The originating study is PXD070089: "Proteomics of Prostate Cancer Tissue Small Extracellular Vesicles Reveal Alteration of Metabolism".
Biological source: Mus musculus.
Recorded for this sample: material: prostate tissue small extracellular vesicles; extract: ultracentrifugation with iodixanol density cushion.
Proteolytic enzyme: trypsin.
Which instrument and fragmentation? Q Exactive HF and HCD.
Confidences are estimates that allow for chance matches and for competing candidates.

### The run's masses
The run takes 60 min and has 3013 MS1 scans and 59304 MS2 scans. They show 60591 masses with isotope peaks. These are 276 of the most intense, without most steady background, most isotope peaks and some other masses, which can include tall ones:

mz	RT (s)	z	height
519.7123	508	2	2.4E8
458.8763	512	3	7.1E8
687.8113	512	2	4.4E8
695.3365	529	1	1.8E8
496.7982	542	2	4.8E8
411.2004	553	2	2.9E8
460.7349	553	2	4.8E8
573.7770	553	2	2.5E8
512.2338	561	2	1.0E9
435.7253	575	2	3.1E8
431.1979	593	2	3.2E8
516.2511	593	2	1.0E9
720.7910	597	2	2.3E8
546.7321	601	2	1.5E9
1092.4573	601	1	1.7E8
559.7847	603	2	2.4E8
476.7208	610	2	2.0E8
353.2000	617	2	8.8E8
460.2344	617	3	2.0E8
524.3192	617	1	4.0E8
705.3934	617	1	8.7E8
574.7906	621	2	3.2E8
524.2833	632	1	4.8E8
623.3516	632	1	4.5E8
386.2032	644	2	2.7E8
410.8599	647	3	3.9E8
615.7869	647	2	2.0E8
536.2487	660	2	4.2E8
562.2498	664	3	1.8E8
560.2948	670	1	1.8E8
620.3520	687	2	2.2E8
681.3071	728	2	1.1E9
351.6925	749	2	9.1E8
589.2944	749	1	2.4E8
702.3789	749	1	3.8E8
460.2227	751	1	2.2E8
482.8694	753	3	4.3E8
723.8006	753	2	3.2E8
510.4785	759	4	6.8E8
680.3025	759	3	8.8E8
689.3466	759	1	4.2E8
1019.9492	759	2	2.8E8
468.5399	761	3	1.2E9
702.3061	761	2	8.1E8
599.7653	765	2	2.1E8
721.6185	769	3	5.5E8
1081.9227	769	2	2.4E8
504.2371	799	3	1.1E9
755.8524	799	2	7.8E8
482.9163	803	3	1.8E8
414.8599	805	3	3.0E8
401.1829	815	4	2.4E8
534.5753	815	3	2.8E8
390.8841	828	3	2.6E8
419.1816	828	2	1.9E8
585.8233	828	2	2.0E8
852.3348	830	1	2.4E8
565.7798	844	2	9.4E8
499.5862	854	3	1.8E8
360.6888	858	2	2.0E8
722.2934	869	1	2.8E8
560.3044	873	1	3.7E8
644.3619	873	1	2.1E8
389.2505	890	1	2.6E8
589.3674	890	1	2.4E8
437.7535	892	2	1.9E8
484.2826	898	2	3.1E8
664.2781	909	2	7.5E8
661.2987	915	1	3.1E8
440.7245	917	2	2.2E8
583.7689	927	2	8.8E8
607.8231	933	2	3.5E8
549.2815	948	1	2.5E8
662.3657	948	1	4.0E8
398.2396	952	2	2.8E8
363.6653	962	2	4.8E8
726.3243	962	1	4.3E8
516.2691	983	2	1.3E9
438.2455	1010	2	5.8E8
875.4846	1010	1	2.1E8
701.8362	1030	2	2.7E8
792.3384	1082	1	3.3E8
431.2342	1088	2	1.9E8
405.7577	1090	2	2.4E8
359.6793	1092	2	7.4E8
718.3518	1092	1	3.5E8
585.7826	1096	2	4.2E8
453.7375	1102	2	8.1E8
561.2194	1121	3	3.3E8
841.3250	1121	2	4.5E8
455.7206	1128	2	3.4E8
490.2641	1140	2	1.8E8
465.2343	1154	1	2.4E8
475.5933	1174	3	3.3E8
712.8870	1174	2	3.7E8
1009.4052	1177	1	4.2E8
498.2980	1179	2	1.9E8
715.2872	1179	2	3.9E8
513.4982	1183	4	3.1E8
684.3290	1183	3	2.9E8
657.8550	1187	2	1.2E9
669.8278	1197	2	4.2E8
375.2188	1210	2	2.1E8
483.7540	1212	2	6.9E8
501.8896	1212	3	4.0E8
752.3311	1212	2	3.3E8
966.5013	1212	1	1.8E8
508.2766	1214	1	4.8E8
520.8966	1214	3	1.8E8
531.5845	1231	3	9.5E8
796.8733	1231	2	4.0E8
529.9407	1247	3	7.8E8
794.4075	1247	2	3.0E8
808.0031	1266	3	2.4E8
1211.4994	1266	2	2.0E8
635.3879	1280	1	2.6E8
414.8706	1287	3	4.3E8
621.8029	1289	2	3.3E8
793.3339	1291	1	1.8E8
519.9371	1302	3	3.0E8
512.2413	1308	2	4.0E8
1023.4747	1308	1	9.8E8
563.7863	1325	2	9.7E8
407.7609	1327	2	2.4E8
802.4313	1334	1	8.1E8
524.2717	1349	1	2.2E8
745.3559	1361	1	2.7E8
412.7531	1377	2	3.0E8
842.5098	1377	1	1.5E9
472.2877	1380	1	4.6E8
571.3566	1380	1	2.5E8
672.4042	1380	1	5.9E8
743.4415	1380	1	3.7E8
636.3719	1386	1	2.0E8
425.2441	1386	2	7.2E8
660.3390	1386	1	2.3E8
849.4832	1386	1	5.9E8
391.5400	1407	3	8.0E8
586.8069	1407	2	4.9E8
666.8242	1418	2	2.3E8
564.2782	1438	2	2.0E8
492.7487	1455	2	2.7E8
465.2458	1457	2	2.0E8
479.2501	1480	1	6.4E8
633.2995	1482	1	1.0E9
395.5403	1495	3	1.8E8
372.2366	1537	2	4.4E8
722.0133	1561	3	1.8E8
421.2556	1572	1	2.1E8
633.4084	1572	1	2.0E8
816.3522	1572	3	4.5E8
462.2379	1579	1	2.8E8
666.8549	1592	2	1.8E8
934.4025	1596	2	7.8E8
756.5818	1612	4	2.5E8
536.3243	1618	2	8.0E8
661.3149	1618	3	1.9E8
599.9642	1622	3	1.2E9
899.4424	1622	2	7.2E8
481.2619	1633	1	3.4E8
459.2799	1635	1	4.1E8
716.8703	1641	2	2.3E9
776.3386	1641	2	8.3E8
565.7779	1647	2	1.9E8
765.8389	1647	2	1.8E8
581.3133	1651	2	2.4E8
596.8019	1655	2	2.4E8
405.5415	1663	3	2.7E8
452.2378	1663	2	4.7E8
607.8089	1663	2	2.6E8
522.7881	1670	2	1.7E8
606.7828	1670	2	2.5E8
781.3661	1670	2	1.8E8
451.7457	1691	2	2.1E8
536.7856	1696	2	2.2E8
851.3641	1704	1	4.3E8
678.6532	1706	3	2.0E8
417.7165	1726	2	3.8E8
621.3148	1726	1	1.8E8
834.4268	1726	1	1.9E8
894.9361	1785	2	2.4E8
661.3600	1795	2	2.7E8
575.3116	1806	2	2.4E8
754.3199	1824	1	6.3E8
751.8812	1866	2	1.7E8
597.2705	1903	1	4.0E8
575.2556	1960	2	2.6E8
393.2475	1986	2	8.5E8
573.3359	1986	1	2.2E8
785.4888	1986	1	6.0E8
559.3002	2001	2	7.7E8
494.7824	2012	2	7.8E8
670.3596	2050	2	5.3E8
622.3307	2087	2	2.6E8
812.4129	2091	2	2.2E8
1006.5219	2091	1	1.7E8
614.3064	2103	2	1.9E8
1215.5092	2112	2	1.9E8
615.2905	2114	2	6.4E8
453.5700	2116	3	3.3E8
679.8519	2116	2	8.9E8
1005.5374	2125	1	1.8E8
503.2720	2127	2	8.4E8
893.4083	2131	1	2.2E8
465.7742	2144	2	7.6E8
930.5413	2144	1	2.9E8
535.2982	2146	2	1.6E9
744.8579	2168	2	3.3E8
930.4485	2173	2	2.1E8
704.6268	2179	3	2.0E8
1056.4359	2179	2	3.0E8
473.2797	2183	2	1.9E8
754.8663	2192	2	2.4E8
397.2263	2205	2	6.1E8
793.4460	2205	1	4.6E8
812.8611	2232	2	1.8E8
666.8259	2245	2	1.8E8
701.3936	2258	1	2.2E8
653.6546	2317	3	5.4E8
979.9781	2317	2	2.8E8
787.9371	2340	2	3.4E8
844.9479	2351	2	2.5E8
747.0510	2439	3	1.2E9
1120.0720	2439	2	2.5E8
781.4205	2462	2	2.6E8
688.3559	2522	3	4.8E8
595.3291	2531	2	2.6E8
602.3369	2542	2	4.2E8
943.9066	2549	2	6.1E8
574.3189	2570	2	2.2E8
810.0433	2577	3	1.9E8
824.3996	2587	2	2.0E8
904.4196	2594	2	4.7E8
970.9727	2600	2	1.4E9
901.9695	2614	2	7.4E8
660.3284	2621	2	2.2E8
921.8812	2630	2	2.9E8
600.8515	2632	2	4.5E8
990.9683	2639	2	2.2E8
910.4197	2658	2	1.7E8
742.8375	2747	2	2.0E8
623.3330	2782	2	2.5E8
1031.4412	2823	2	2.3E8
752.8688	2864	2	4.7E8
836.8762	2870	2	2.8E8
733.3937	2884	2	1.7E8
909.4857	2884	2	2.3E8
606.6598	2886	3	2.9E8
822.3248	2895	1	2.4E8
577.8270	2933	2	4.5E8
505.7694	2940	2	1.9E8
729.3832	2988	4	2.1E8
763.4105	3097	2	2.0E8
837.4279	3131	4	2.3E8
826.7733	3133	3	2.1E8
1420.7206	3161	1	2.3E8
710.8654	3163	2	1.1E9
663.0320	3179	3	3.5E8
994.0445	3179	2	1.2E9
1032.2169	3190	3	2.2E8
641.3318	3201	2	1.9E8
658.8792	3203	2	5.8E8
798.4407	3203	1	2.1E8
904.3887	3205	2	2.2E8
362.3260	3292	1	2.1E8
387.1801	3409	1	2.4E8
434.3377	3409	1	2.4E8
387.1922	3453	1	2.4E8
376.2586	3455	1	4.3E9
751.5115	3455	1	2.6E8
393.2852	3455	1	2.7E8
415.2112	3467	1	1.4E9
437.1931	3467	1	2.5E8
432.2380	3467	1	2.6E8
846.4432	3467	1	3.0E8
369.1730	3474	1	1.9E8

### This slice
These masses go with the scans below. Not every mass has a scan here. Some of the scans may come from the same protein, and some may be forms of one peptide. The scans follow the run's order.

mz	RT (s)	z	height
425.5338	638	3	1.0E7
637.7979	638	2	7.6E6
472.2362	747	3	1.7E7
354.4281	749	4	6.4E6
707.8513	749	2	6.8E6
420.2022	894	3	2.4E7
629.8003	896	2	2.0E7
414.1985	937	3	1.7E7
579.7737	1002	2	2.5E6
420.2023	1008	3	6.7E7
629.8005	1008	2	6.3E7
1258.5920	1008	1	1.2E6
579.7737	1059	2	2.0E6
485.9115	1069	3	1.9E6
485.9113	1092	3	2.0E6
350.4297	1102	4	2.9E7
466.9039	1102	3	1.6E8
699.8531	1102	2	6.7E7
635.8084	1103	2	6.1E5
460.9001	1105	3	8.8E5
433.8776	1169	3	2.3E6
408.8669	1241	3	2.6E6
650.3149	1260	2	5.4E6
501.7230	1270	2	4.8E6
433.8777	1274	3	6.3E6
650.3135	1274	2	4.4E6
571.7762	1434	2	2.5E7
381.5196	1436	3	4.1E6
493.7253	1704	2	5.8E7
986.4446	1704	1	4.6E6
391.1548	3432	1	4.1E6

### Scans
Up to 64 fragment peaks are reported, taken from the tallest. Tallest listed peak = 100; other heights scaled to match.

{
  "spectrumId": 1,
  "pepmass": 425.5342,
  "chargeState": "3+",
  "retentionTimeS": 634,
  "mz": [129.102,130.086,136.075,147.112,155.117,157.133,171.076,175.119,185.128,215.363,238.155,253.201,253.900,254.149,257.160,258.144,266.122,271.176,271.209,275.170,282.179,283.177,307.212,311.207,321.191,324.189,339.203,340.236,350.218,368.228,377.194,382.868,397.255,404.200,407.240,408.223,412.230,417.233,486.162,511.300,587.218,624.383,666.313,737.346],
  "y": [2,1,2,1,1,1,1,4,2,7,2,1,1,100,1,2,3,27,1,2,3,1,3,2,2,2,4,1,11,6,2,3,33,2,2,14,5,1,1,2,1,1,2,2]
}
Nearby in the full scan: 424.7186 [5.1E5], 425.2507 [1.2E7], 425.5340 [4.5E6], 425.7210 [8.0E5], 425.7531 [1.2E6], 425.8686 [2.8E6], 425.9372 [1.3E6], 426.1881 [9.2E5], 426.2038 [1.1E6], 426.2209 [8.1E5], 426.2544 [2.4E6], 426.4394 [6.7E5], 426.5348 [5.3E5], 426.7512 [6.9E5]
Best match: M[+15.9949]PDGSM[+15.9949]LVHQK [very likely]
Annotated peaks: y3 (412.230); y1-H2O (129.102); y2-NH3 (258.144); y4 (511.300); y2 (275.170); p-CH4SO+++ (404.200); y2-H2O (257.160); y5 (624.383); y1 (147.112); y1-NH3 (130.086); b5-H2O (486.162)

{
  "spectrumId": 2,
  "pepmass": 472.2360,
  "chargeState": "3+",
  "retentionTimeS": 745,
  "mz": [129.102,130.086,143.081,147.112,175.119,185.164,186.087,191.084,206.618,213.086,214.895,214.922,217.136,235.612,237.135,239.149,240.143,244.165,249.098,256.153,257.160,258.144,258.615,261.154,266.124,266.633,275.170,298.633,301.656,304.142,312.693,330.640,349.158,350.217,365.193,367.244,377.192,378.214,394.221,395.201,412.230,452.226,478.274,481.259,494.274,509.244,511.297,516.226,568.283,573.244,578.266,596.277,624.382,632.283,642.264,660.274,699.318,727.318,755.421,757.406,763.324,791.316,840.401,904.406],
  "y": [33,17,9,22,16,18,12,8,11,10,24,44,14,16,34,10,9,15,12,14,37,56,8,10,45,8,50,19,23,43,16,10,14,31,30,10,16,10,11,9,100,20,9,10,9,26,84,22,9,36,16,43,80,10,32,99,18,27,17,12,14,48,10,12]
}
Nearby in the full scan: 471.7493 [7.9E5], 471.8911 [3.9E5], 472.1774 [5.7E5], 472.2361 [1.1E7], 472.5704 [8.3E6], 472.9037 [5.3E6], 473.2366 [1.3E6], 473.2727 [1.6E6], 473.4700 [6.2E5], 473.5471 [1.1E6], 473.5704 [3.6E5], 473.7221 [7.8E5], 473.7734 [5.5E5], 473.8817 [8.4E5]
Compared with scan 1, the neutral mass is about 140.11 Da heavier. The peaks in common include that scan's y1, y2, y3, y4 and y5.
Best match: RM[+15.9949]PDGSMLVHQK [near certain]
Annotated peaks: y3 (412.230); b6 (660.274); y4 (511.297); y5 (624.382); y2-NH3 (258.144); y2 (275.170); b7 (791.316); int. HQ (266.124); b2 (304.142); b6-CH4SO (596.277); y2-H2O (257.160); b5 (573.244); int. VH (237.135); y1-H2O (129.102); b6-H2O (642.264); int. LVH (350.217); int. VHQ (365.193); b7-CH4SO (727.318); b5-CH4SO (509.244); y1 (147.112); b4 (516.226); b4-CH4SO (452.226); y6 (755.421); y1-NH3 (130.086); y5++ (312.693); y4++ (256.153); a7 (763.324); b8 (904.406); y3-H2O (394.221); y3++ (206.618); int. MLVH (481.259); b8-CH4SO (840.401); b6++ (330.640); a6 (632.283); int. PD (213.086); y6++ (378.214); b2-CH4SO (240.143); y3-NH3 (395.201); y4-NH3 (494.274); int. LVHQ (478.274); b4++ (258.615)

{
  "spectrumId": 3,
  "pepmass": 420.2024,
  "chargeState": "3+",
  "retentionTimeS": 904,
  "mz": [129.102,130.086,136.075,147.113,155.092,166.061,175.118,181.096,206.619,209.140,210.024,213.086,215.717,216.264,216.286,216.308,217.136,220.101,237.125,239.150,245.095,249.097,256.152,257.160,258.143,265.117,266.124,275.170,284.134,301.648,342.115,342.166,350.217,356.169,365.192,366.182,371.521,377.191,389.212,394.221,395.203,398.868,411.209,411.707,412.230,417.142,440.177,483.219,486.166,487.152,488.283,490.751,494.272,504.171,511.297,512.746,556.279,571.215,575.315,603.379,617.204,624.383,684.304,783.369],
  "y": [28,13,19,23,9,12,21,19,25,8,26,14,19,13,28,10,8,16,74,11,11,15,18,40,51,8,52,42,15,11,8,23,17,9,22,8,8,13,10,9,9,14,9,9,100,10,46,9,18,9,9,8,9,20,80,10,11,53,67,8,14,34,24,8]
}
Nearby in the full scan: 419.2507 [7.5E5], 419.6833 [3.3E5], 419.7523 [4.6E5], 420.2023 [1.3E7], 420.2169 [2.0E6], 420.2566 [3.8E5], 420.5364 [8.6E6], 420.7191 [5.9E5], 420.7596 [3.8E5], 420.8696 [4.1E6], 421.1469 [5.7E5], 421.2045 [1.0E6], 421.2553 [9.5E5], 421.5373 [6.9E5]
Relative to scan 1, this peptide measures about 16.00 Da lighter. Shared peaks include scan 1's y1, y2, y3, y4 and y5.
Best match: M[+15.9949]PDGSMLVHQK [near certain]
Annotated peaks: y3 (412.230); y4 (511.297); b6-CH4SO (571.215); y2-NH3 (258.143); b5-CH4SO (440.177); y2 (275.170); y2-H2O (257.160); y5 (624.383); y1-H2O (129.102); y3++ (206.619); b7-CH4SO (684.304); y1 (147.113); int. VHQ (365.192); b5 (504.171); b2-CH4SO (181.096); y4++ (256.152); b5-H2O (486.166); int. LVH (350.217); b6-H2O (617.204); p-CH4SO+++ (398.868); y1-NH3 (130.086); y10++ (556.279); b2 (245.095); b4 (417.142); y3-H2O (394.221); y4-NH3 (494.272); y3-NH3 (395.203); b3-H2O (342.115); b8-CH4SO (783.369)

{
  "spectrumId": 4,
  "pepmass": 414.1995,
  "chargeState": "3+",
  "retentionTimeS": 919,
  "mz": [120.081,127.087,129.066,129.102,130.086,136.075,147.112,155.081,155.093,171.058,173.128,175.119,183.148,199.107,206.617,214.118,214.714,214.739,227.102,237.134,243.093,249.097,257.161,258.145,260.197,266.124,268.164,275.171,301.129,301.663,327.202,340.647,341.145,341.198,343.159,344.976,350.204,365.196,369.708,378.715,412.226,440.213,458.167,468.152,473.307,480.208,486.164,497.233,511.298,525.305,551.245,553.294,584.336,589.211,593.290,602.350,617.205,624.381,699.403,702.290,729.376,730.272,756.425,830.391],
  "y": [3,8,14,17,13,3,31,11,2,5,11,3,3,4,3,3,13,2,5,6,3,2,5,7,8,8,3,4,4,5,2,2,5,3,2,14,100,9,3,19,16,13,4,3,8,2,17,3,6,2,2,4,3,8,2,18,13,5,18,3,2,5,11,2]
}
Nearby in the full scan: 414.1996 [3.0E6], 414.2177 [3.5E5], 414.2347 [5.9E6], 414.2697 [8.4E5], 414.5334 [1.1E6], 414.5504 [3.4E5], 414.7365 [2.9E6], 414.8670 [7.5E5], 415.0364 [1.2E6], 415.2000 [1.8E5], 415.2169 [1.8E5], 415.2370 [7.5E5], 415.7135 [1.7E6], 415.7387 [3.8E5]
Best match: M[+15.9949]PDGS[-18.0106]MLVHQK [toss-up] / M[+15.9949]PD[-18.0106]GSMLVHQK [toss-up] / MPD[-18.0106]GSM[+15.9949]LVHQK [long shot]
The doubt is over which residue is modified.
Annotated peaks under the best match: y1 (147.112); y1-H2O (129.102); b5 (486.164); y3 (412.226); b6 (617.205); y1-NH3 (130.086); a6 (589.211); y2-NH3 (258.145); y4 (511.298); y2-H2O (257.161); y5 (624.381); y2 (275.171); a5 (458.167); b5-H2O (468.152); y3++ (206.617)

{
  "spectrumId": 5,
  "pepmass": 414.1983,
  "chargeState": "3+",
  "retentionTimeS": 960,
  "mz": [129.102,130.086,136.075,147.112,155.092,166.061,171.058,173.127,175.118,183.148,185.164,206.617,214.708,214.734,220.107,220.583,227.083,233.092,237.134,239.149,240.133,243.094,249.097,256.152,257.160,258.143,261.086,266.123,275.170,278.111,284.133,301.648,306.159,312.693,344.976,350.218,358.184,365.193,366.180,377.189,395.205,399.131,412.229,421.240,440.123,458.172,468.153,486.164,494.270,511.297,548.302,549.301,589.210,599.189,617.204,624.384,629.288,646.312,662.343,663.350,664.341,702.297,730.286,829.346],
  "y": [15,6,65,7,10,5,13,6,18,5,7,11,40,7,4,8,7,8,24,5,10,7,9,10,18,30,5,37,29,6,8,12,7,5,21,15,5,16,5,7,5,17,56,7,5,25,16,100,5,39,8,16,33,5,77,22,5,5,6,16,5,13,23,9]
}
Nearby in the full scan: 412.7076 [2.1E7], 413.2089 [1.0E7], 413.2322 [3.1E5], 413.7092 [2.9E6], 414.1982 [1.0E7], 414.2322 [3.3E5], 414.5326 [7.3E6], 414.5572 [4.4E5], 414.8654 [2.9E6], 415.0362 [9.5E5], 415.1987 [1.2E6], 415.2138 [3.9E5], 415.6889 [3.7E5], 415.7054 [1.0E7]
Best match: M[+15.9949]PD[-18.0106]GSMLVHQK [toss-up] / M[+15.9949]PDGS[-18.0106]MLVHQK [long shot]
The doubt is over which residue is modified.
Annotated peaks under the best match: b5 (486.164); b6 (617.204); y3 (412.229); y4 (511.297); int. HQ (266.123); a6 (589.210); y2-NH3 (258.143); y2 (275.170); int. VH (237.134); b7 (730.286); y5 (624.384); y2-H2O (257.160); b4 (399.131); int. VHQ (365.193); b5-H2O (468.153); int. LVH (350.218); y1-H2O (129.102); y3++ (206.617); y4++ (256.152); b8 (829.346); y1 (147.112); b2-H2O (227.083); y1-NH3 (130.086); b3-CH4SO (278.111); y4-NH3 (494.270); y5++ (312.693); y3-NH3 (395.205); b6-H2O (599.189)

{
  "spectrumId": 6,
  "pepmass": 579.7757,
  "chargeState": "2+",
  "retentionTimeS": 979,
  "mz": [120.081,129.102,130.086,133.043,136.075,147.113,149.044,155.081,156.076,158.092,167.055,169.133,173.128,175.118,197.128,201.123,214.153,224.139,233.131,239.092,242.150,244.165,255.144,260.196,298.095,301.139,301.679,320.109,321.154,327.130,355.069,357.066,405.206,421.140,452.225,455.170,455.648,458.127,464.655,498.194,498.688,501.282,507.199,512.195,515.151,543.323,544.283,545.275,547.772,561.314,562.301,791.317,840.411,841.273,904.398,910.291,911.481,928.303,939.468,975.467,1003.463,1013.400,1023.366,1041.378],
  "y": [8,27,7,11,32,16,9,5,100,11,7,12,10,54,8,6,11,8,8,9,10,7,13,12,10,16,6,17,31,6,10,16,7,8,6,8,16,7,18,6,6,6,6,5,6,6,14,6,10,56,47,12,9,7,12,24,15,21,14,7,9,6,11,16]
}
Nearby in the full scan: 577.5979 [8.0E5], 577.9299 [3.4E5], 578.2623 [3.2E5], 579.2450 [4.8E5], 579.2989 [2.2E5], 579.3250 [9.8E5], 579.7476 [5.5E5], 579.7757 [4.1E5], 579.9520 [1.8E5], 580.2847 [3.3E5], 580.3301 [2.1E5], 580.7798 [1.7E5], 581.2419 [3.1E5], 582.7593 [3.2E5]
Best match: RMPDGSM[+15.9949]LVH [long shot] / RM[+15.9949]PDGSMLVH [long shot]
The doubt is over which residue is modified.
Annotated peaks under the best match: y1 (156.076); y6-H2O++ (321.154); b9-CH4SO (939.468); y2 (255.144); b7 (791.317); b8 (904.398); p-CH4SO++ (547.772); b9 (1003.463); a9 (975.467)

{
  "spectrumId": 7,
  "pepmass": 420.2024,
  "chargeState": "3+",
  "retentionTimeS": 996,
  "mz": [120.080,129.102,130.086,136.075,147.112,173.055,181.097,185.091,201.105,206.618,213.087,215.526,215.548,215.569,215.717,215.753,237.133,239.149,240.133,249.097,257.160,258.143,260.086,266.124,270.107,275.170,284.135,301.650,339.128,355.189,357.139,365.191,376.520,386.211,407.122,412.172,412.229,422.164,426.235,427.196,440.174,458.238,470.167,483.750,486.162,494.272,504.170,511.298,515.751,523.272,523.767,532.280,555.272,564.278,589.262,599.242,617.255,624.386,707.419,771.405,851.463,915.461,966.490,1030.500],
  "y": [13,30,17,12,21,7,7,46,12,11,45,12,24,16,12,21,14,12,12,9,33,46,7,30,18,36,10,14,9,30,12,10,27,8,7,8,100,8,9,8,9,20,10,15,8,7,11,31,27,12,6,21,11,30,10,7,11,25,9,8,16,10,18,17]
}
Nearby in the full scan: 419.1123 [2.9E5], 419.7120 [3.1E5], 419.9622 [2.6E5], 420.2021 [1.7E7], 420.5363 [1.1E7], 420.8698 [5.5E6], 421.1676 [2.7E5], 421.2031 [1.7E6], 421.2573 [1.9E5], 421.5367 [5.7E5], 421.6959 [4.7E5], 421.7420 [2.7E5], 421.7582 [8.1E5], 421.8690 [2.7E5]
Same precursor as scan 3, but 2 min later. A modification may sit on another residue here, which would move the fragments between the two sites. Shared peaks include scan 3's y1, y2, y3, y3++, y4 and y5.
Best match: MPDGSM[+15.9949]LVHQK [near certain]
Annotated peaks: y3 (412.229); y2-NH3 (258.143); y2 (275.170); y2-H2O (257.160); y4 (511.298); y1-H2O (129.102); y10++ (564.278); y10+++ (376.520); y9++ (515.751); y5 (624.386); y10-CH4SO++ (532.280); y1 (147.112); y8++ (458.238); y9-CH4SO (966.490); int. PDG (270.107); y9 (1030.500); y1-NH3 (130.086); y9-CH4SO++ (483.750); int. PDGS (357.139); a2 (201.105); int. PDGSM[+15.9949]L (617.255); y10-H2O++ (555.272); int. PDGSM[+15.9949] (504.170); y3++ (206.618); b5-H2O (470.167); y8 (915.461); int. VHQ (365.191); y6-CH4SO (707.419); y6++ (386.211); y4-NH3 (494.272); int. DGS (260.086); int. DGSM[+15.9949] (407.122)

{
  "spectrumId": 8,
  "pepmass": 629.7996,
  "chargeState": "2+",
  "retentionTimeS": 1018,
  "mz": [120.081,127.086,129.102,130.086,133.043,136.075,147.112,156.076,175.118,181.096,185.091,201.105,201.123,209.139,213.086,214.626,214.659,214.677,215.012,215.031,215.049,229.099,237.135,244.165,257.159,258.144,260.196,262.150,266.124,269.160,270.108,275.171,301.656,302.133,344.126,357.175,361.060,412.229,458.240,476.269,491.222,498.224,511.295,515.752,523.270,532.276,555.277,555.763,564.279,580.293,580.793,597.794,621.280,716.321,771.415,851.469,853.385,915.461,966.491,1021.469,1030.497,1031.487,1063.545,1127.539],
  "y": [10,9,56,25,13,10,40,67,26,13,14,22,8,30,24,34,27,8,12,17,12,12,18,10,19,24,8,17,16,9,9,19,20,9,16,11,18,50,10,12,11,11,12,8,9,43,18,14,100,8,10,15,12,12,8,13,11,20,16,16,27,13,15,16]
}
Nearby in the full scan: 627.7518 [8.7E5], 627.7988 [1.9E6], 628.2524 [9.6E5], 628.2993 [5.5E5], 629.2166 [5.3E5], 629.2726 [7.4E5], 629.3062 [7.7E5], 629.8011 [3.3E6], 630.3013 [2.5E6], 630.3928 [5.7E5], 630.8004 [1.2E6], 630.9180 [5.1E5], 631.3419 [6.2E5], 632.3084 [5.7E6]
Same neutral mass as scan 3, at another charge, but 2 min later. A modification may sit on another residue here, which would move the fragments between the two sites. Shared peaks include that scan's y1, y2, y3 and y4.
Best match: MPDGSM[+15.9949]LVHQK [near certain]
Annotated peaks: y10++ (564.279); y1-H2O (129.102); y3 (412.229); y10-CH4SO++ (532.276); y1 (147.112); y9 (1030.497); y1-NH3 (130.086); y2-NH3 (258.144); a2 (201.105); y8 (915.461); y2-H2O (257.159); y2 (275.171); y10-H2O++ (555.277); b3 (344.126); y10 (1127.539); y9-CH4SO (966.491); p-CH4SO++ (597.794); y10-CH4SO (1063.545); y10-NH3++ (555.763); y8-CH4SO (851.469); y4 (511.295); p-NH3++ (621.280); b2 (229.099); y8++ (458.240); int. PDG (270.108); y6 (771.415); y9++ (515.752)

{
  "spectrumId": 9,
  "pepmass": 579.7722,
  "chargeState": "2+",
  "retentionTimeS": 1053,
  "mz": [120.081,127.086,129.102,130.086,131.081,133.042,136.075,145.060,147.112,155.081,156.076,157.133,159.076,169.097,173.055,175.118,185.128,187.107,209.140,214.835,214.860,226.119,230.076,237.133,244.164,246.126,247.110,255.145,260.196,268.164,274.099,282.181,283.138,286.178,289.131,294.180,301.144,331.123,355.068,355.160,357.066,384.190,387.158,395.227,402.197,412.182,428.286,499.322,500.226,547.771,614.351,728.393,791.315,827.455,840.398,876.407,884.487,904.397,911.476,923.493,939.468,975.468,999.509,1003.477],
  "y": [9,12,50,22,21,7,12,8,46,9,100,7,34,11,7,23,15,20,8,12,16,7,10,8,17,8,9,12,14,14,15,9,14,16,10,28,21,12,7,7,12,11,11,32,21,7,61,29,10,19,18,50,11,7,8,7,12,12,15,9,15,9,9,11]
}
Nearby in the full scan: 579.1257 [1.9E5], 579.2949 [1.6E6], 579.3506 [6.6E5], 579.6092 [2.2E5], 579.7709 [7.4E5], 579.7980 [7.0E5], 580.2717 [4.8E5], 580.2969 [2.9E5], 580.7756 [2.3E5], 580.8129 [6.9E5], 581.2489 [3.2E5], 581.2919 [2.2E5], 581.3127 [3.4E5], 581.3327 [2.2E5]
Relative to scan 2, this peptide measures about 256.16 Da lighter. The peaks in common include that scan's b7 and b8. Moved by the same mass: scan 2's y3 to 156.076 (y1 here), y4 to 255.145 (y2 here).
Best match: RMPDGSM[+15.9949]LVH [toss-up]
Annotated peaks: y1 (156.076); p-CH4SO++ (547.771); b9-CH4SO (939.468); y2 (255.145); b8 (904.397); b9 (1003.477); b7 (791.315); b7-H2O++ (387.158); b4 (500.226); a9 (975.468); y2-H2O (237.133); b8-CH4SO (840.398); a8 (876.407)

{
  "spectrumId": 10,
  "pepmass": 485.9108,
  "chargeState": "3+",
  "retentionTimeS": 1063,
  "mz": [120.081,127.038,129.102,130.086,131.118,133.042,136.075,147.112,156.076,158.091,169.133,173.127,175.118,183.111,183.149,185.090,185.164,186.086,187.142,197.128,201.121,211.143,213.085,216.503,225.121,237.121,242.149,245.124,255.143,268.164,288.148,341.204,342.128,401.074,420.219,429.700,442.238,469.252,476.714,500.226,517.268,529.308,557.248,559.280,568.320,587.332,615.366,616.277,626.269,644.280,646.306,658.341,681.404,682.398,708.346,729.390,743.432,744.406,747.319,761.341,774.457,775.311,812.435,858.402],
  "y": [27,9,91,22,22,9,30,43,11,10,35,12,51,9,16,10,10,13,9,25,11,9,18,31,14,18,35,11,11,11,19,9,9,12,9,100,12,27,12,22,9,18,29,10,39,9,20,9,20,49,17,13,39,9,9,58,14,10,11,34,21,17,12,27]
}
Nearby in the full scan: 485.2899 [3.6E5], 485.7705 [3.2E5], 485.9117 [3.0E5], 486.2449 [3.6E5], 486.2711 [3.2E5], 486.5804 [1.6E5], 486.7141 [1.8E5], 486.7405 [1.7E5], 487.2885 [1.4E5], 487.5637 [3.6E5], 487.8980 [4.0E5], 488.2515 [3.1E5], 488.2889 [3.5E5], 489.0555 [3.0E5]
Best match: RMPDGSMLVH[+57.0215]QK [likely]
Annotated peaks: y1-H2O (129.102); b6 (644.280); y1 (147.112); y4 (568.320); y5 (681.404); b5 (557.248); y3 (469.252); b4 (500.226); y1-NH3 (130.086); b6-H2O (626.269); b2 (288.148); b11-H2O++ (646.306); b7 (775.311); y6 (812.435); y5++ (341.204)

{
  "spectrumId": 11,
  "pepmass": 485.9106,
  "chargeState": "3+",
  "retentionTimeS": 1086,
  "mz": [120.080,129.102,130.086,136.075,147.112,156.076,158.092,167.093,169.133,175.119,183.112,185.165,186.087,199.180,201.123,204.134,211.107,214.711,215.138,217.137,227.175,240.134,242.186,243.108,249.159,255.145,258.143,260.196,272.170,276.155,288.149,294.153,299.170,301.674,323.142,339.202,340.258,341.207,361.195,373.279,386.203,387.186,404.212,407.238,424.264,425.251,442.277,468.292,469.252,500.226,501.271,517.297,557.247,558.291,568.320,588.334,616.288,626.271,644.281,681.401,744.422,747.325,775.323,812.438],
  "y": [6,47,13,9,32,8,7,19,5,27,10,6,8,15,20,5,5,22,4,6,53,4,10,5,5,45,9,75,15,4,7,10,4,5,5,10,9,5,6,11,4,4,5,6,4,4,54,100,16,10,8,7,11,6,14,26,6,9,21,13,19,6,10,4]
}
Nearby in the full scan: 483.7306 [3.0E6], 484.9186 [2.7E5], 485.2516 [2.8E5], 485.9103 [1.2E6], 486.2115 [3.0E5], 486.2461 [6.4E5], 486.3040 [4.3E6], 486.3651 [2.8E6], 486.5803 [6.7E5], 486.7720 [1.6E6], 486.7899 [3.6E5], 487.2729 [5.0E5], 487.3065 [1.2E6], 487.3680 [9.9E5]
Best match: RMPDGSMLVH[+57.0215]QK [likely]
Annotated peaks: y1-H2O (129.102); y1 (147.112); b6 (644.281); y3 (469.252); y4 (568.320); y5 (681.401); y1-NH3 (130.086); b5 (557.247); b4 (500.226); b7 (775.323); b6-H2O (626.271); y2-NH3 (258.143); b2 (288.149); a7 (747.325); a6 (616.288); y5++ (341.207); y4-NH3++ (276.155); y6 (812.438)

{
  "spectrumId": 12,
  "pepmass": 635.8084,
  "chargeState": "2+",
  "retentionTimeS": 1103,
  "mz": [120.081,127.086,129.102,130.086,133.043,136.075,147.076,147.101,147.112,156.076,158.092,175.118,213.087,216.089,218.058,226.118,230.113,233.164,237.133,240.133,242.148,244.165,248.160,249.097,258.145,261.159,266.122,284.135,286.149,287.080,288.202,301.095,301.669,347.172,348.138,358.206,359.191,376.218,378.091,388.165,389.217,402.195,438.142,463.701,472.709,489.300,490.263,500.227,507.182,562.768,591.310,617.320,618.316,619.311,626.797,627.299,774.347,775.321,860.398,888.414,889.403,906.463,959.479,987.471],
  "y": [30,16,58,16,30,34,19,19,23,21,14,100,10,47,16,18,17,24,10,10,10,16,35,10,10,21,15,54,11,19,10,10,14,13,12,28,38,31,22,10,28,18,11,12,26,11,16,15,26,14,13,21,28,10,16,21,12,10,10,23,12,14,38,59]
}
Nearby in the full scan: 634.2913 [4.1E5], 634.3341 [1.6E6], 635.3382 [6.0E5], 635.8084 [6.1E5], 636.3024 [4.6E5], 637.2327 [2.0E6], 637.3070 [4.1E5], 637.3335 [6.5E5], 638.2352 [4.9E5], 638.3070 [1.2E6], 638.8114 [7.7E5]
Best match: RMPDGSMLVHQ [near certain]
Annotated peaks: b9 (987.471); y2 (284.135); a9 (959.479); p-H2O++ isotope (627.299); y1 (147.076); p-H2O++ (626.797); y2-H2O (266.122); b4 (500.227); b10++ (562.768); b7++ (388.165); b7 (775.321)

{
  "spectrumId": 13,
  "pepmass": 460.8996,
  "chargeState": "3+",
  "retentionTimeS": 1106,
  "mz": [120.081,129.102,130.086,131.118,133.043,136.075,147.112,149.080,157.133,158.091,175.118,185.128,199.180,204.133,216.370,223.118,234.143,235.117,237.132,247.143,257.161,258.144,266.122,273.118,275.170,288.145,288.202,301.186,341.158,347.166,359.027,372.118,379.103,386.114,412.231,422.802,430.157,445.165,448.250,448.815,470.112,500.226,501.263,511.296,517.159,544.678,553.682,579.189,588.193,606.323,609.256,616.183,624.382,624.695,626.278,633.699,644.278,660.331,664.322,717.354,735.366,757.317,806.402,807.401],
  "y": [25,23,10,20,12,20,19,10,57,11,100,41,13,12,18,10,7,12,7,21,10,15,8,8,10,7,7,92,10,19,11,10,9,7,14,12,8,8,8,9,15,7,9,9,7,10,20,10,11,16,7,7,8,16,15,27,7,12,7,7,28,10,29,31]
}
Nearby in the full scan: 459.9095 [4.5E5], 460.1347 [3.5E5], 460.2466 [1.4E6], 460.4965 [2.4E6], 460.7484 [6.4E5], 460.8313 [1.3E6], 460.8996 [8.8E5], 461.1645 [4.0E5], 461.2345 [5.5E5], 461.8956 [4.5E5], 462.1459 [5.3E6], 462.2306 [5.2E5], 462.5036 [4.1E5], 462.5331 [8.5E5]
Best match: RMPDGS[-18.0106]MLVHQK [long shot]
Annotated peaks: y1-H2O (129.102); y1 (147.112); y2-NH3 (258.144); b6 (626.278); y3 (412.231); y2 (275.170); y1-NH3 (130.086); b7 (757.317); y2-H2O (257.161); y4 (511.296); y5 (624.382); b4 (500.226); b2 (288.145)

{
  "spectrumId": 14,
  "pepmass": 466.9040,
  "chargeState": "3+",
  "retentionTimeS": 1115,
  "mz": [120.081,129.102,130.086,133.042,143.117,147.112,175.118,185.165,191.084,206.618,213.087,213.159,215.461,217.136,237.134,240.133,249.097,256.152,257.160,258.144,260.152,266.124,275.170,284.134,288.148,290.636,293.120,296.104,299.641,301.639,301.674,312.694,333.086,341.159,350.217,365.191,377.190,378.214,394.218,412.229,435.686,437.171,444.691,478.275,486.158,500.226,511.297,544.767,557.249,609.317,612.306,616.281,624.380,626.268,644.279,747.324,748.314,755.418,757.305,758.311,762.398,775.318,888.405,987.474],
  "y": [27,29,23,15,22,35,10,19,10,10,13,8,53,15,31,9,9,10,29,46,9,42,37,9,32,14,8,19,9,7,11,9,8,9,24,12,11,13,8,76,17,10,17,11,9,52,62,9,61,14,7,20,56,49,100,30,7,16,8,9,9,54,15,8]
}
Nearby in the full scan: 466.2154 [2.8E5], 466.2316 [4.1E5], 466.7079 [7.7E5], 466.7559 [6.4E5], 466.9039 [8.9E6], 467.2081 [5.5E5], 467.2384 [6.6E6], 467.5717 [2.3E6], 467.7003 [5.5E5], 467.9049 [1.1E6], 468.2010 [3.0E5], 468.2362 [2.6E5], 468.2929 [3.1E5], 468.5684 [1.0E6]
Relative to scan 2, the neutral mass is about 16.00 Da lighter. Shared peaks include that scan's y3, y3++, y4, y4++, y5, y5++, y6 and y6++. Shifted by that mass: scan 2's b2 to 288.148, b4 to 500.226, b5 to 557.249, b6 to 644.279, b7 to 775.318.
Best match: RMPDGSMLVHQK [near certain]
Annotated peaks: b6 (644.279); y3 (412.229); y4 (511.297); b5 (557.249); y5 (624.380); b7 (775.318); b4 (500.226); b6-H2O (626.268); y2-NH3 (258.144); int. HQ (266.124); y2 (275.170); y1 (147.112); b2 (288.148); int. VH (237.134); a7 (747.324); y2-H2O (257.160); y1-H2O (129.102); int. LVH (350.217); y1-NH3 (130.086); a6 (616.281); int. LV-CO (185.165); y6 (755.418); b8 (888.405); y6++ (378.214); int. PD (213.087); int. VHQ (365.191); int. LVHQ (478.275); y4++ (256.152); y3++ (206.618); y5++ (312.694); a2 (260.152); b9 (987.474); int. LV (213.159); y3-H2O (394.218); b7-H2O (757.305)

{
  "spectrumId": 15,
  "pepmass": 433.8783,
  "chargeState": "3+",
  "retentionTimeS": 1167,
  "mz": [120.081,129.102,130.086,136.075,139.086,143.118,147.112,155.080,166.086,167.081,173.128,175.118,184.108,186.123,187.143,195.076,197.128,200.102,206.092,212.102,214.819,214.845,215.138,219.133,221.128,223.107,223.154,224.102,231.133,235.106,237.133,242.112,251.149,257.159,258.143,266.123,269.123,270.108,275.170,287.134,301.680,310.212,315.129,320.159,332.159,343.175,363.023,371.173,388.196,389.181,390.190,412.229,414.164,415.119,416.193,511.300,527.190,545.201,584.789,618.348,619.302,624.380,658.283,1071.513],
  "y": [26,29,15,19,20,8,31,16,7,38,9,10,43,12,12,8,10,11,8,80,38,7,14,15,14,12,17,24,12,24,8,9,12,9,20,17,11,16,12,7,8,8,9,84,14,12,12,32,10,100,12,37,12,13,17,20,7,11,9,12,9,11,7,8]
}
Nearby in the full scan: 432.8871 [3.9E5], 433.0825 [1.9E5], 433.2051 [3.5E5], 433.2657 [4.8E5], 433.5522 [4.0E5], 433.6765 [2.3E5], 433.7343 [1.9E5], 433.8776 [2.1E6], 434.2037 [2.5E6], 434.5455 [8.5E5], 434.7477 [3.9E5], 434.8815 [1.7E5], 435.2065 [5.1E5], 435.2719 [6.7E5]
Against scan 1, the neutral mass is about 25.03 Da heavier. Shared peaks include that scan's y1, y2, y3, y4 and y5.
Best match: MPD[+57.0215]GSMLVHQK [likely]
Annotated peaks: y3 (412.229); y1 (147.112); y1-H2O (129.102); y2-NH3 (258.143); y4 (511.300); y1-NH3 (130.086); y2 (275.170); y5 (624.380); b5 (545.201); y10++ (584.789); y2-H2O (257.159); y9 (1071.513); b5-H2O (527.190)

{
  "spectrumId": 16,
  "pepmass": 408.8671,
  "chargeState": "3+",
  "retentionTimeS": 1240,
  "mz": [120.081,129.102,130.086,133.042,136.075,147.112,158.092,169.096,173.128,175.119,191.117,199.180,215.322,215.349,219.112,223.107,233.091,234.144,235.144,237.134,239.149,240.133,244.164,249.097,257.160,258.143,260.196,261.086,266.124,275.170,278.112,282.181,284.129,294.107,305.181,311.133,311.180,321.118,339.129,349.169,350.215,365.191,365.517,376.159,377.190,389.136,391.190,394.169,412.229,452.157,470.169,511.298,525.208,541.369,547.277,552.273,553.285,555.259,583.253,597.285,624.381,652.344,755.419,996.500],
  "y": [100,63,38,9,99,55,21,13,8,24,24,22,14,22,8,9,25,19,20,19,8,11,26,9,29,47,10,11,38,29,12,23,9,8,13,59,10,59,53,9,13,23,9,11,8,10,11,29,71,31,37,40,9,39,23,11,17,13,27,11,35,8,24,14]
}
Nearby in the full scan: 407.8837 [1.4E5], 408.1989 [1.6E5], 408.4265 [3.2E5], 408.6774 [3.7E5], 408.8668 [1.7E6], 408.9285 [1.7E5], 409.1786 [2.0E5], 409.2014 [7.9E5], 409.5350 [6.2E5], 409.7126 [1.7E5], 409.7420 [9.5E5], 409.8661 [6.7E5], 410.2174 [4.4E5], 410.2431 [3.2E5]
Best match: MPDGS[-18.0106]MLVHQK [toss-up] / MPD[-18.0106]GSMLVHQK [toss-up]
The doubt is over which residue is modified.
Annotated peaks under the best match: y3 (412.229); y1-H2O (129.102); y1 (147.112); int. PDGS[-18.0106] (339.129); y2-NH3 (258.143); y4 (511.298); y1-NH3 (130.086); b5 (470.169); y5 (624.381); b5-H2O (452.157); y2 (275.170); y2-H2O (257.160); int. PDGS[-18.0106]ML (583.253); y6 (755.419); y10++ (547.277); int. VHQ (365.191); y9 (996.500); int. LVH (350.215)

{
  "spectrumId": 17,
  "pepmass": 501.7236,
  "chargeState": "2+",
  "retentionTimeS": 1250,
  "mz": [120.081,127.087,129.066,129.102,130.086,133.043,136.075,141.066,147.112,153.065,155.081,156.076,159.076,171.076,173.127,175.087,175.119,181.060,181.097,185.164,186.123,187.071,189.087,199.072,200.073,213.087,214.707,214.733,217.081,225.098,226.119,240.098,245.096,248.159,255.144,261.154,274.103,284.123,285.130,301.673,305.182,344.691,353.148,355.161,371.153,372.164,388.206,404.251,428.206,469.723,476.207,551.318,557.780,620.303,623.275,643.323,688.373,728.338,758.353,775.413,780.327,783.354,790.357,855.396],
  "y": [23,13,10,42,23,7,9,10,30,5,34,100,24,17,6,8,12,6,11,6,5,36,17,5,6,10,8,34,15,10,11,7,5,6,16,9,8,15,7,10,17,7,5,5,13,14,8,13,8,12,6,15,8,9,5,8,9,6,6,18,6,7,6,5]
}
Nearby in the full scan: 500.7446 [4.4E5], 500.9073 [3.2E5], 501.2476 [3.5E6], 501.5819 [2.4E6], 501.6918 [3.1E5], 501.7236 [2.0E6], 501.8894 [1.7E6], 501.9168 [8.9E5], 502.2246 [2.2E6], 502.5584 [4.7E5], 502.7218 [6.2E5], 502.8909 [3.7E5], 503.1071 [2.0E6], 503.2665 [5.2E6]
Relative to scan 3, the neutral mass is about 256.15 Da lighter. The peaks in common include scan 3's b2. Shifted by that mass, divided by the ion's charge: that scan's y3 to 156.076 (y1 here), y4 to 255.144 (y2 here), y10++ to 428.206 (y8++ here).
Best match: M[+15.9949]PDGSMLVH [near certain]
Annotated peaks: y1 (156.076); y2 (255.144); p-CH4SO++ (469.723); b2-CH4SO (181.097); y8++ (428.206); y6 (643.323); y7 (758.353); y8 (855.396); b2 (245.096); b4-CH4SO (353.148)

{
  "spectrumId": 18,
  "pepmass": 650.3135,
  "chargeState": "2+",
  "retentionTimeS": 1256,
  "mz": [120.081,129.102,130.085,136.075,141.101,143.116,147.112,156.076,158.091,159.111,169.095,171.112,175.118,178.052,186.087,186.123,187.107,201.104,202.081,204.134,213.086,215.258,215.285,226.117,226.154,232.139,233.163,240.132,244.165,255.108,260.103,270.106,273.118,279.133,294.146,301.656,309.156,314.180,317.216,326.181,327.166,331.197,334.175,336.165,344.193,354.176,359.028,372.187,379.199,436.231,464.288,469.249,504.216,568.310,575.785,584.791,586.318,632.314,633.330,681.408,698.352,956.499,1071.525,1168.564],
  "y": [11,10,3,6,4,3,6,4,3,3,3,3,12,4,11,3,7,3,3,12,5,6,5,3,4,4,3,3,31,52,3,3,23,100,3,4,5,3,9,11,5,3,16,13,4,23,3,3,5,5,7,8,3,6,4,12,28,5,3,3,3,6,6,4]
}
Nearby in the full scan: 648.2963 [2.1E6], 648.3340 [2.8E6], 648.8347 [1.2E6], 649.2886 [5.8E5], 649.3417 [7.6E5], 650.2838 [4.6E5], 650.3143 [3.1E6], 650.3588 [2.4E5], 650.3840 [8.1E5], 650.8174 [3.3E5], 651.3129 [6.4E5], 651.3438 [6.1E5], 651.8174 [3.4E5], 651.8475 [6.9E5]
Best match: MPDGSMLVH[+57.0215]QK [long shot] / MPDGSMLVHQK[+57.0215] [long shot]
The doubt is over which residue is modified.
Annotated peaks under the best match: y10++ (584.791); y1-H2O (129.102); y3 (469.249); y1 (147.112); y9 (1071.525); y4 (568.310); y8 (956.499); y10-H2O++ (575.785); y10 (1168.564); a2 (201.104); y1-NH3 (130.085); y5 (681.408); b9-H2O++ (504.216)

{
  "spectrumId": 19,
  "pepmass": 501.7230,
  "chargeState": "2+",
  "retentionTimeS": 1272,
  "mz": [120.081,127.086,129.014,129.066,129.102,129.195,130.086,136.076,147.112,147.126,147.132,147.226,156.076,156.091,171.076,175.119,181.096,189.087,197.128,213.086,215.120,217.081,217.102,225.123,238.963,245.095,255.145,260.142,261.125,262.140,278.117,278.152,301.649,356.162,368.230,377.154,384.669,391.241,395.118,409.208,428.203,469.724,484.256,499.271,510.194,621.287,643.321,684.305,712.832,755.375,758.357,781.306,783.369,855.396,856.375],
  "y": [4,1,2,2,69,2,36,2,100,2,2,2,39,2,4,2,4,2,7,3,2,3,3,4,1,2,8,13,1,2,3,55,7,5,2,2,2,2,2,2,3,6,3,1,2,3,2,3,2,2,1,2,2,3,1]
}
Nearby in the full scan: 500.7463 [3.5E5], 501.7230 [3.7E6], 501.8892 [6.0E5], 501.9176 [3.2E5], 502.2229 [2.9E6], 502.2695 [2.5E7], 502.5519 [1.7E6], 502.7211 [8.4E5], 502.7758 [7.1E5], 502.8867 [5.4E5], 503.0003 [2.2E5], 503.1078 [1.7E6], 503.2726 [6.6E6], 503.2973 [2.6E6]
The same precursor as scan 17 and at about the same time. Shared peaks include that scan's b2, y1, y2, y6, y7, y8 and y8++.
Best match: M[+15.9949]PDGSMLVH [very likely]
Annotated peaks: y1 (156.076); y2 (255.145); p-CH4SO++ (469.724); b2-CH4SO (181.096); y8 (855.396); b7-CH4SO (684.305); a2 (217.102); y8++ (428.203); b2 (245.095); b8-CH4SO (783.369); y3 (368.230); y6 (643.321); y7 (758.357); y4 (499.271)

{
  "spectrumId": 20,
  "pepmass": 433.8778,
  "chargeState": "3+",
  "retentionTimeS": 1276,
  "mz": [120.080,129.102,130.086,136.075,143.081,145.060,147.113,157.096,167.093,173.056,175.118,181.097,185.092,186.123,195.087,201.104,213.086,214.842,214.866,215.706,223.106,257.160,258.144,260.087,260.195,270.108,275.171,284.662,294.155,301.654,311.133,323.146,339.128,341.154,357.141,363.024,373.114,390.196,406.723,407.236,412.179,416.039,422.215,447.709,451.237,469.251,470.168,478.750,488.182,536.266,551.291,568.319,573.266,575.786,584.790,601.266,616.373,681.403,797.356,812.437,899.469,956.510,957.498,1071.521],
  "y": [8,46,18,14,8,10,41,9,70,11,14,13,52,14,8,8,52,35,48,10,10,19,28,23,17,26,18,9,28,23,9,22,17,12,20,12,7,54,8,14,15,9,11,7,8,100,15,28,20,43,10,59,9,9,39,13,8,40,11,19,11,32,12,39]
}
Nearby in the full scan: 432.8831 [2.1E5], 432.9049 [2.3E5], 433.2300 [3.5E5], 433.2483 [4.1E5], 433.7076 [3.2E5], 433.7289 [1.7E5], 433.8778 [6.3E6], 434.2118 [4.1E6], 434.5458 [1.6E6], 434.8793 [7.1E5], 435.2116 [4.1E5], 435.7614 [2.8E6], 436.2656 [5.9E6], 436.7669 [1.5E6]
Compared with scan 7, this peptide measures about 41.03 Da heavier. Shared peaks include scan 7's y1 and y2. Moved by the same mass, divided by the ion's charge: scan 7's y6++ to 406.723, y8++ to 478.750, y9 to 1071.521, y9++ to 536.266, y10++ to 584.790.
Best match: MPDGSMLVH[+57.0215]QK [very likely]
Annotated peaks: y3 (469.251); y4 (568.319); y10+++ (390.196); int. PD-CO (185.092); int. PD (213.086); y1-H2O (129.102); y9++ (536.266); y1 (147.113); y5 (681.403); y10++ (584.790); y9 (1071.521); y8 (956.510); int. VH[+57.0215] (294.155); y8++ (478.750); y2-NH3 (258.144); int. PDG (270.108); int. DGS (260.087); int. H[+57.0215]Q (323.146); b5 (488.182); int. PDGS (357.141); y6 (812.437); y2-H2O (257.160); y1-NH3 (130.086); y2 (275.171); b5-H2O (470.168); int. LVH[+57.0215] (407.236); int. PDGSML (601.266); int. VH[+57.0215]Q (422.215); int. DG (173.056); y7 (899.469); y4-NH3 (551.291); int. GS (145.060); y10-H2O++ (575.786); y4++ (284.662); y3-H2O (451.237); y6++ (406.723); a2 (201.104)

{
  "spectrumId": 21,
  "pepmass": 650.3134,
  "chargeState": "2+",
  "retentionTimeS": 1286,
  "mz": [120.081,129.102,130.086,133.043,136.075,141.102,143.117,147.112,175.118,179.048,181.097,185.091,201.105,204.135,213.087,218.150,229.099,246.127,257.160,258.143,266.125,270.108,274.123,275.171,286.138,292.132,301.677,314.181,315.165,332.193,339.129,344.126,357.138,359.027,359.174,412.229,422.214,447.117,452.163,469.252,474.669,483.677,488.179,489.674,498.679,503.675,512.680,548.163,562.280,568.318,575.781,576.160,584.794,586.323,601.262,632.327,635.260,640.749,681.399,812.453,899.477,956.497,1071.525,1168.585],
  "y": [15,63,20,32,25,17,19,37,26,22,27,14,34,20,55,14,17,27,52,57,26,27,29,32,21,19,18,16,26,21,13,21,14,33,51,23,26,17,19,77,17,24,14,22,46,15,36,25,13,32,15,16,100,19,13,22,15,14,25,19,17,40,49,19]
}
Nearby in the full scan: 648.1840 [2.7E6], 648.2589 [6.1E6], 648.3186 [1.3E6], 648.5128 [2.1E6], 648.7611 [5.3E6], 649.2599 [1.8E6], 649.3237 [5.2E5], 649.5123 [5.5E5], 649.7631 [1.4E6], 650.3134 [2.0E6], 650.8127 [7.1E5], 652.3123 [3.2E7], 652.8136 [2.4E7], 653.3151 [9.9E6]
The same neutral mass as scan 20, at another charge and at about the same time. Shared peaks include that scan's y3, y4, y5, y6, y7, y8, y9 and y10++.
Best match: MPDGSMLVH[+57.0215]QK [likely]
Annotated peaks: y10++ (584.794); y3 (469.252); y1-H2O (129.102); y2-NH3 (258.143); y2-H2O (257.160); y9 (1071.525); y8 (956.497); y1 (147.112); a2 (201.105); y2 (275.171); y4 (568.318); int. PDG (270.108); int. VH[+57.0215]Q (422.214); y5 (681.399); b3 (344.126); y1-NH3 (130.086); y6 (812.453); y10 (1168.585); y7 (899.477); b2 (229.099); y10-H2O++ (575.781); int. PDGS (357.138); b5 (488.179); int. PDGSML (601.262)

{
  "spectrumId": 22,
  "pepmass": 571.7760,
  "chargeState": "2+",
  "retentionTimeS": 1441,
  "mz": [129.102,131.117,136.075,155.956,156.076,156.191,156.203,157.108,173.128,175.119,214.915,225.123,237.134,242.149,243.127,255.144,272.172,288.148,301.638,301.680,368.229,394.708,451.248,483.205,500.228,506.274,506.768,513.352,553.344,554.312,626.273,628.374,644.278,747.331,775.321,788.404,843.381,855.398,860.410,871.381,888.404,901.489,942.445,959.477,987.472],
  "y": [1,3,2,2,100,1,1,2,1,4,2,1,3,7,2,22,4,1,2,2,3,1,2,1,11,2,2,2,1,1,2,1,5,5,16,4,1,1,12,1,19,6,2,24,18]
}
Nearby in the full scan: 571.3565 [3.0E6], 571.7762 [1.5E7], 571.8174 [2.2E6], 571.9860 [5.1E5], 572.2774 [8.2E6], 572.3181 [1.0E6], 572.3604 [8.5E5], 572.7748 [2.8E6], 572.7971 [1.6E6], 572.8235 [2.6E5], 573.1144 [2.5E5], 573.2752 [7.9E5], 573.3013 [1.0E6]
Compared with scan 12, this peptide measures about 128.06 Da lighter. Recurring here: scan 12's b4, b7 and b9.
Best match: RMPDGSMLVH [near certain]
Annotated peaks: y1 (156.076); a9 (959.477); y2 (255.144); b8 (888.404); b9 (987.472); b7 (775.321); a8 (860.410); b4 (500.228); b6 (644.278); y2-H2O (237.134); y3 (368.229); b6-H2O (626.273); b2 (288.148); b8-NH3 (871.381); y8 (855.398); b4-NH3 (483.205)

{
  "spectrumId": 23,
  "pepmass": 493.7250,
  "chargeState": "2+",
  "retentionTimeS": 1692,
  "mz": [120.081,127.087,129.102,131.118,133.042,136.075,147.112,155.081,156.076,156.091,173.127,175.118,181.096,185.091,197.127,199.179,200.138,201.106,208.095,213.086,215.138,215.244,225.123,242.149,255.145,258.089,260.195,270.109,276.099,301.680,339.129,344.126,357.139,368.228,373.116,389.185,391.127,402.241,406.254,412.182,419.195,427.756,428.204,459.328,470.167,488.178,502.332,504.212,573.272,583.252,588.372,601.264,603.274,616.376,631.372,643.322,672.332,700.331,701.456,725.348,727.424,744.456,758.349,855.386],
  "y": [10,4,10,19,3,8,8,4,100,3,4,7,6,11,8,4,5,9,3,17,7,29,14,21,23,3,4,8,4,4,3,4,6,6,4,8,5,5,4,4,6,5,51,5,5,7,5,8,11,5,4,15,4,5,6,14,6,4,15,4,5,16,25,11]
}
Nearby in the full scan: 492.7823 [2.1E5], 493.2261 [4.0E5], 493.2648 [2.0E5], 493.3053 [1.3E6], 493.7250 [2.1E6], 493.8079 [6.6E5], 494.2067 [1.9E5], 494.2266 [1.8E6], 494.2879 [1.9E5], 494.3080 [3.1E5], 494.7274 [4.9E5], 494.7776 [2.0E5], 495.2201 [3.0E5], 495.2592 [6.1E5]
Relative to scan 19, this peptide measures about 16.00 Da lighter. The peaks in common include that scan's y1, y2, y3, y6, y7 and y8++.
Best match: MPDGSMLVH [near certain]
Annotated peaks: y1 (156.076); y8++ (428.204); y7 (758.349); y2 (255.145); int. PDGSML (601.264); y6 (643.322); a2 (201.106); int. PDG (270.109); int. GSML (389.185); b5 (488.178); y3 (368.228); y8-H2O++ (419.195); int. PDGS (357.139); b5-H2O (470.167); int. DGSM (391.127); int. GSM (276.099); b3 (344.126); int. GSM-H2O (258.089)

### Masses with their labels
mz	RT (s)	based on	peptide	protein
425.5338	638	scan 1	M[+15.9949]PDGSM[+15.9949]LVHQK	Fcgbpl1
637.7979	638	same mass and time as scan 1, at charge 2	M[+15.9949]PDGSM[+15.9949]LVHQK	Fcgbpl1
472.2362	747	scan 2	RM[+15.9949]PDGSMLVHQK	Fcgbpl1
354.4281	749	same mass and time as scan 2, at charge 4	RM[+15.9949]PDGSMLVHQK	Fcgbpl1
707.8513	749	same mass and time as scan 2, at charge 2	RM[+15.9949]PDGSMLVHQK	Fcgbpl1
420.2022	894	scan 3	M[+15.9949]PDGSMLVHQK	Fcgbpl1
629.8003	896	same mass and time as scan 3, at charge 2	M[+15.9949]PDGSMLVHQK	Fcgbpl1
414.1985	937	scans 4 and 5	M[+15.9949]PD[-18.0106]GSMLVHQK (only a guess)	Fcgbpl1, if the peptide is right
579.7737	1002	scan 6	RMPDGSM[+15.9949]LVH (only a guess)	Fcgbpl1, if the peptide is right
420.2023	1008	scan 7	MPDGSM[+15.9949]LVHQK	Fcgbpl1
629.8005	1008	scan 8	MPDGSM[+15.9949]LVHQK	Fcgbpl1
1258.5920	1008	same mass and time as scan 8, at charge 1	MPDGSM[+15.9949]LVHQK	Fcgbpl1
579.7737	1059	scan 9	RMPDGSM[+15.9949]LVH (uncertain)	Fcgbpl1, if the peptide is right
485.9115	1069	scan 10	RMPDGSMLVH[+57.0215]QK (uncertain)	Fcgbpl1, if the peptide is right
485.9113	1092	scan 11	RMPDGSMLVH[+57.0215]QK (uncertain)	Fcgbpl1, if the peptide is right
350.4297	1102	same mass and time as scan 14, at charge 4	RMPDGSMLVHQK	Fcgbpl1
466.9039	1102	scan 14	RMPDGSMLVHQK	Fcgbpl1
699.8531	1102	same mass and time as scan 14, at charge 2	RMPDGSMLVHQK	Fcgbpl1
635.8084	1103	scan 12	RMPDGSMLVHQ	Fcgbpl1
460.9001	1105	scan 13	RMPDGS[-18.0106]MLVHQK (only a guess)	Fcgbpl1, if the peptide is right
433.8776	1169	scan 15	MPD[+57.0215]GSMLVHQK (uncertain)	Fcgbpl1, if the peptide is right
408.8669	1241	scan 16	MPDGS[-18.0106]MLVHQK (site uncertain)	Fcgbpl1
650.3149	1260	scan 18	MPDGSMLVH[+57.0215]QK (only a guess)	Fcgbpl1, if the peptide is right
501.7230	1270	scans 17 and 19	M[+15.9949]PDGSMLVH	Fcgbpl1
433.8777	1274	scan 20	MPDGSMLVH[+57.0215]QK	Fcgbpl1
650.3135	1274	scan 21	MPDGSMLVH[+57.0215]QK (uncertain)	Fcgbpl1, if the peptide is right
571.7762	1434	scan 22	RMPDGSMLVH	Fcgbpl1
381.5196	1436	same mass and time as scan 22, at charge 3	RMPDGSMLVH	Fcgbpl1
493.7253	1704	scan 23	MPDGSMLVH	Fcgbpl1
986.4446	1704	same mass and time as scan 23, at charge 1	MPDGSMLVH	Fcgbpl1
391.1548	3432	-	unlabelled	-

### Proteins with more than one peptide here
- Scans 1, 2, 3, 4, 7, 8, 12, 14, 16, 17, 19, 20, 22 and 23: 5 peptides of Mucin-2 (Fcgbpl1, E9PVG8). These scans cover residues 2508-2519 of its 2581 residues. Scans 5, 6, 9, 10, 11, 13, 15, 18 and 21 may belong here too.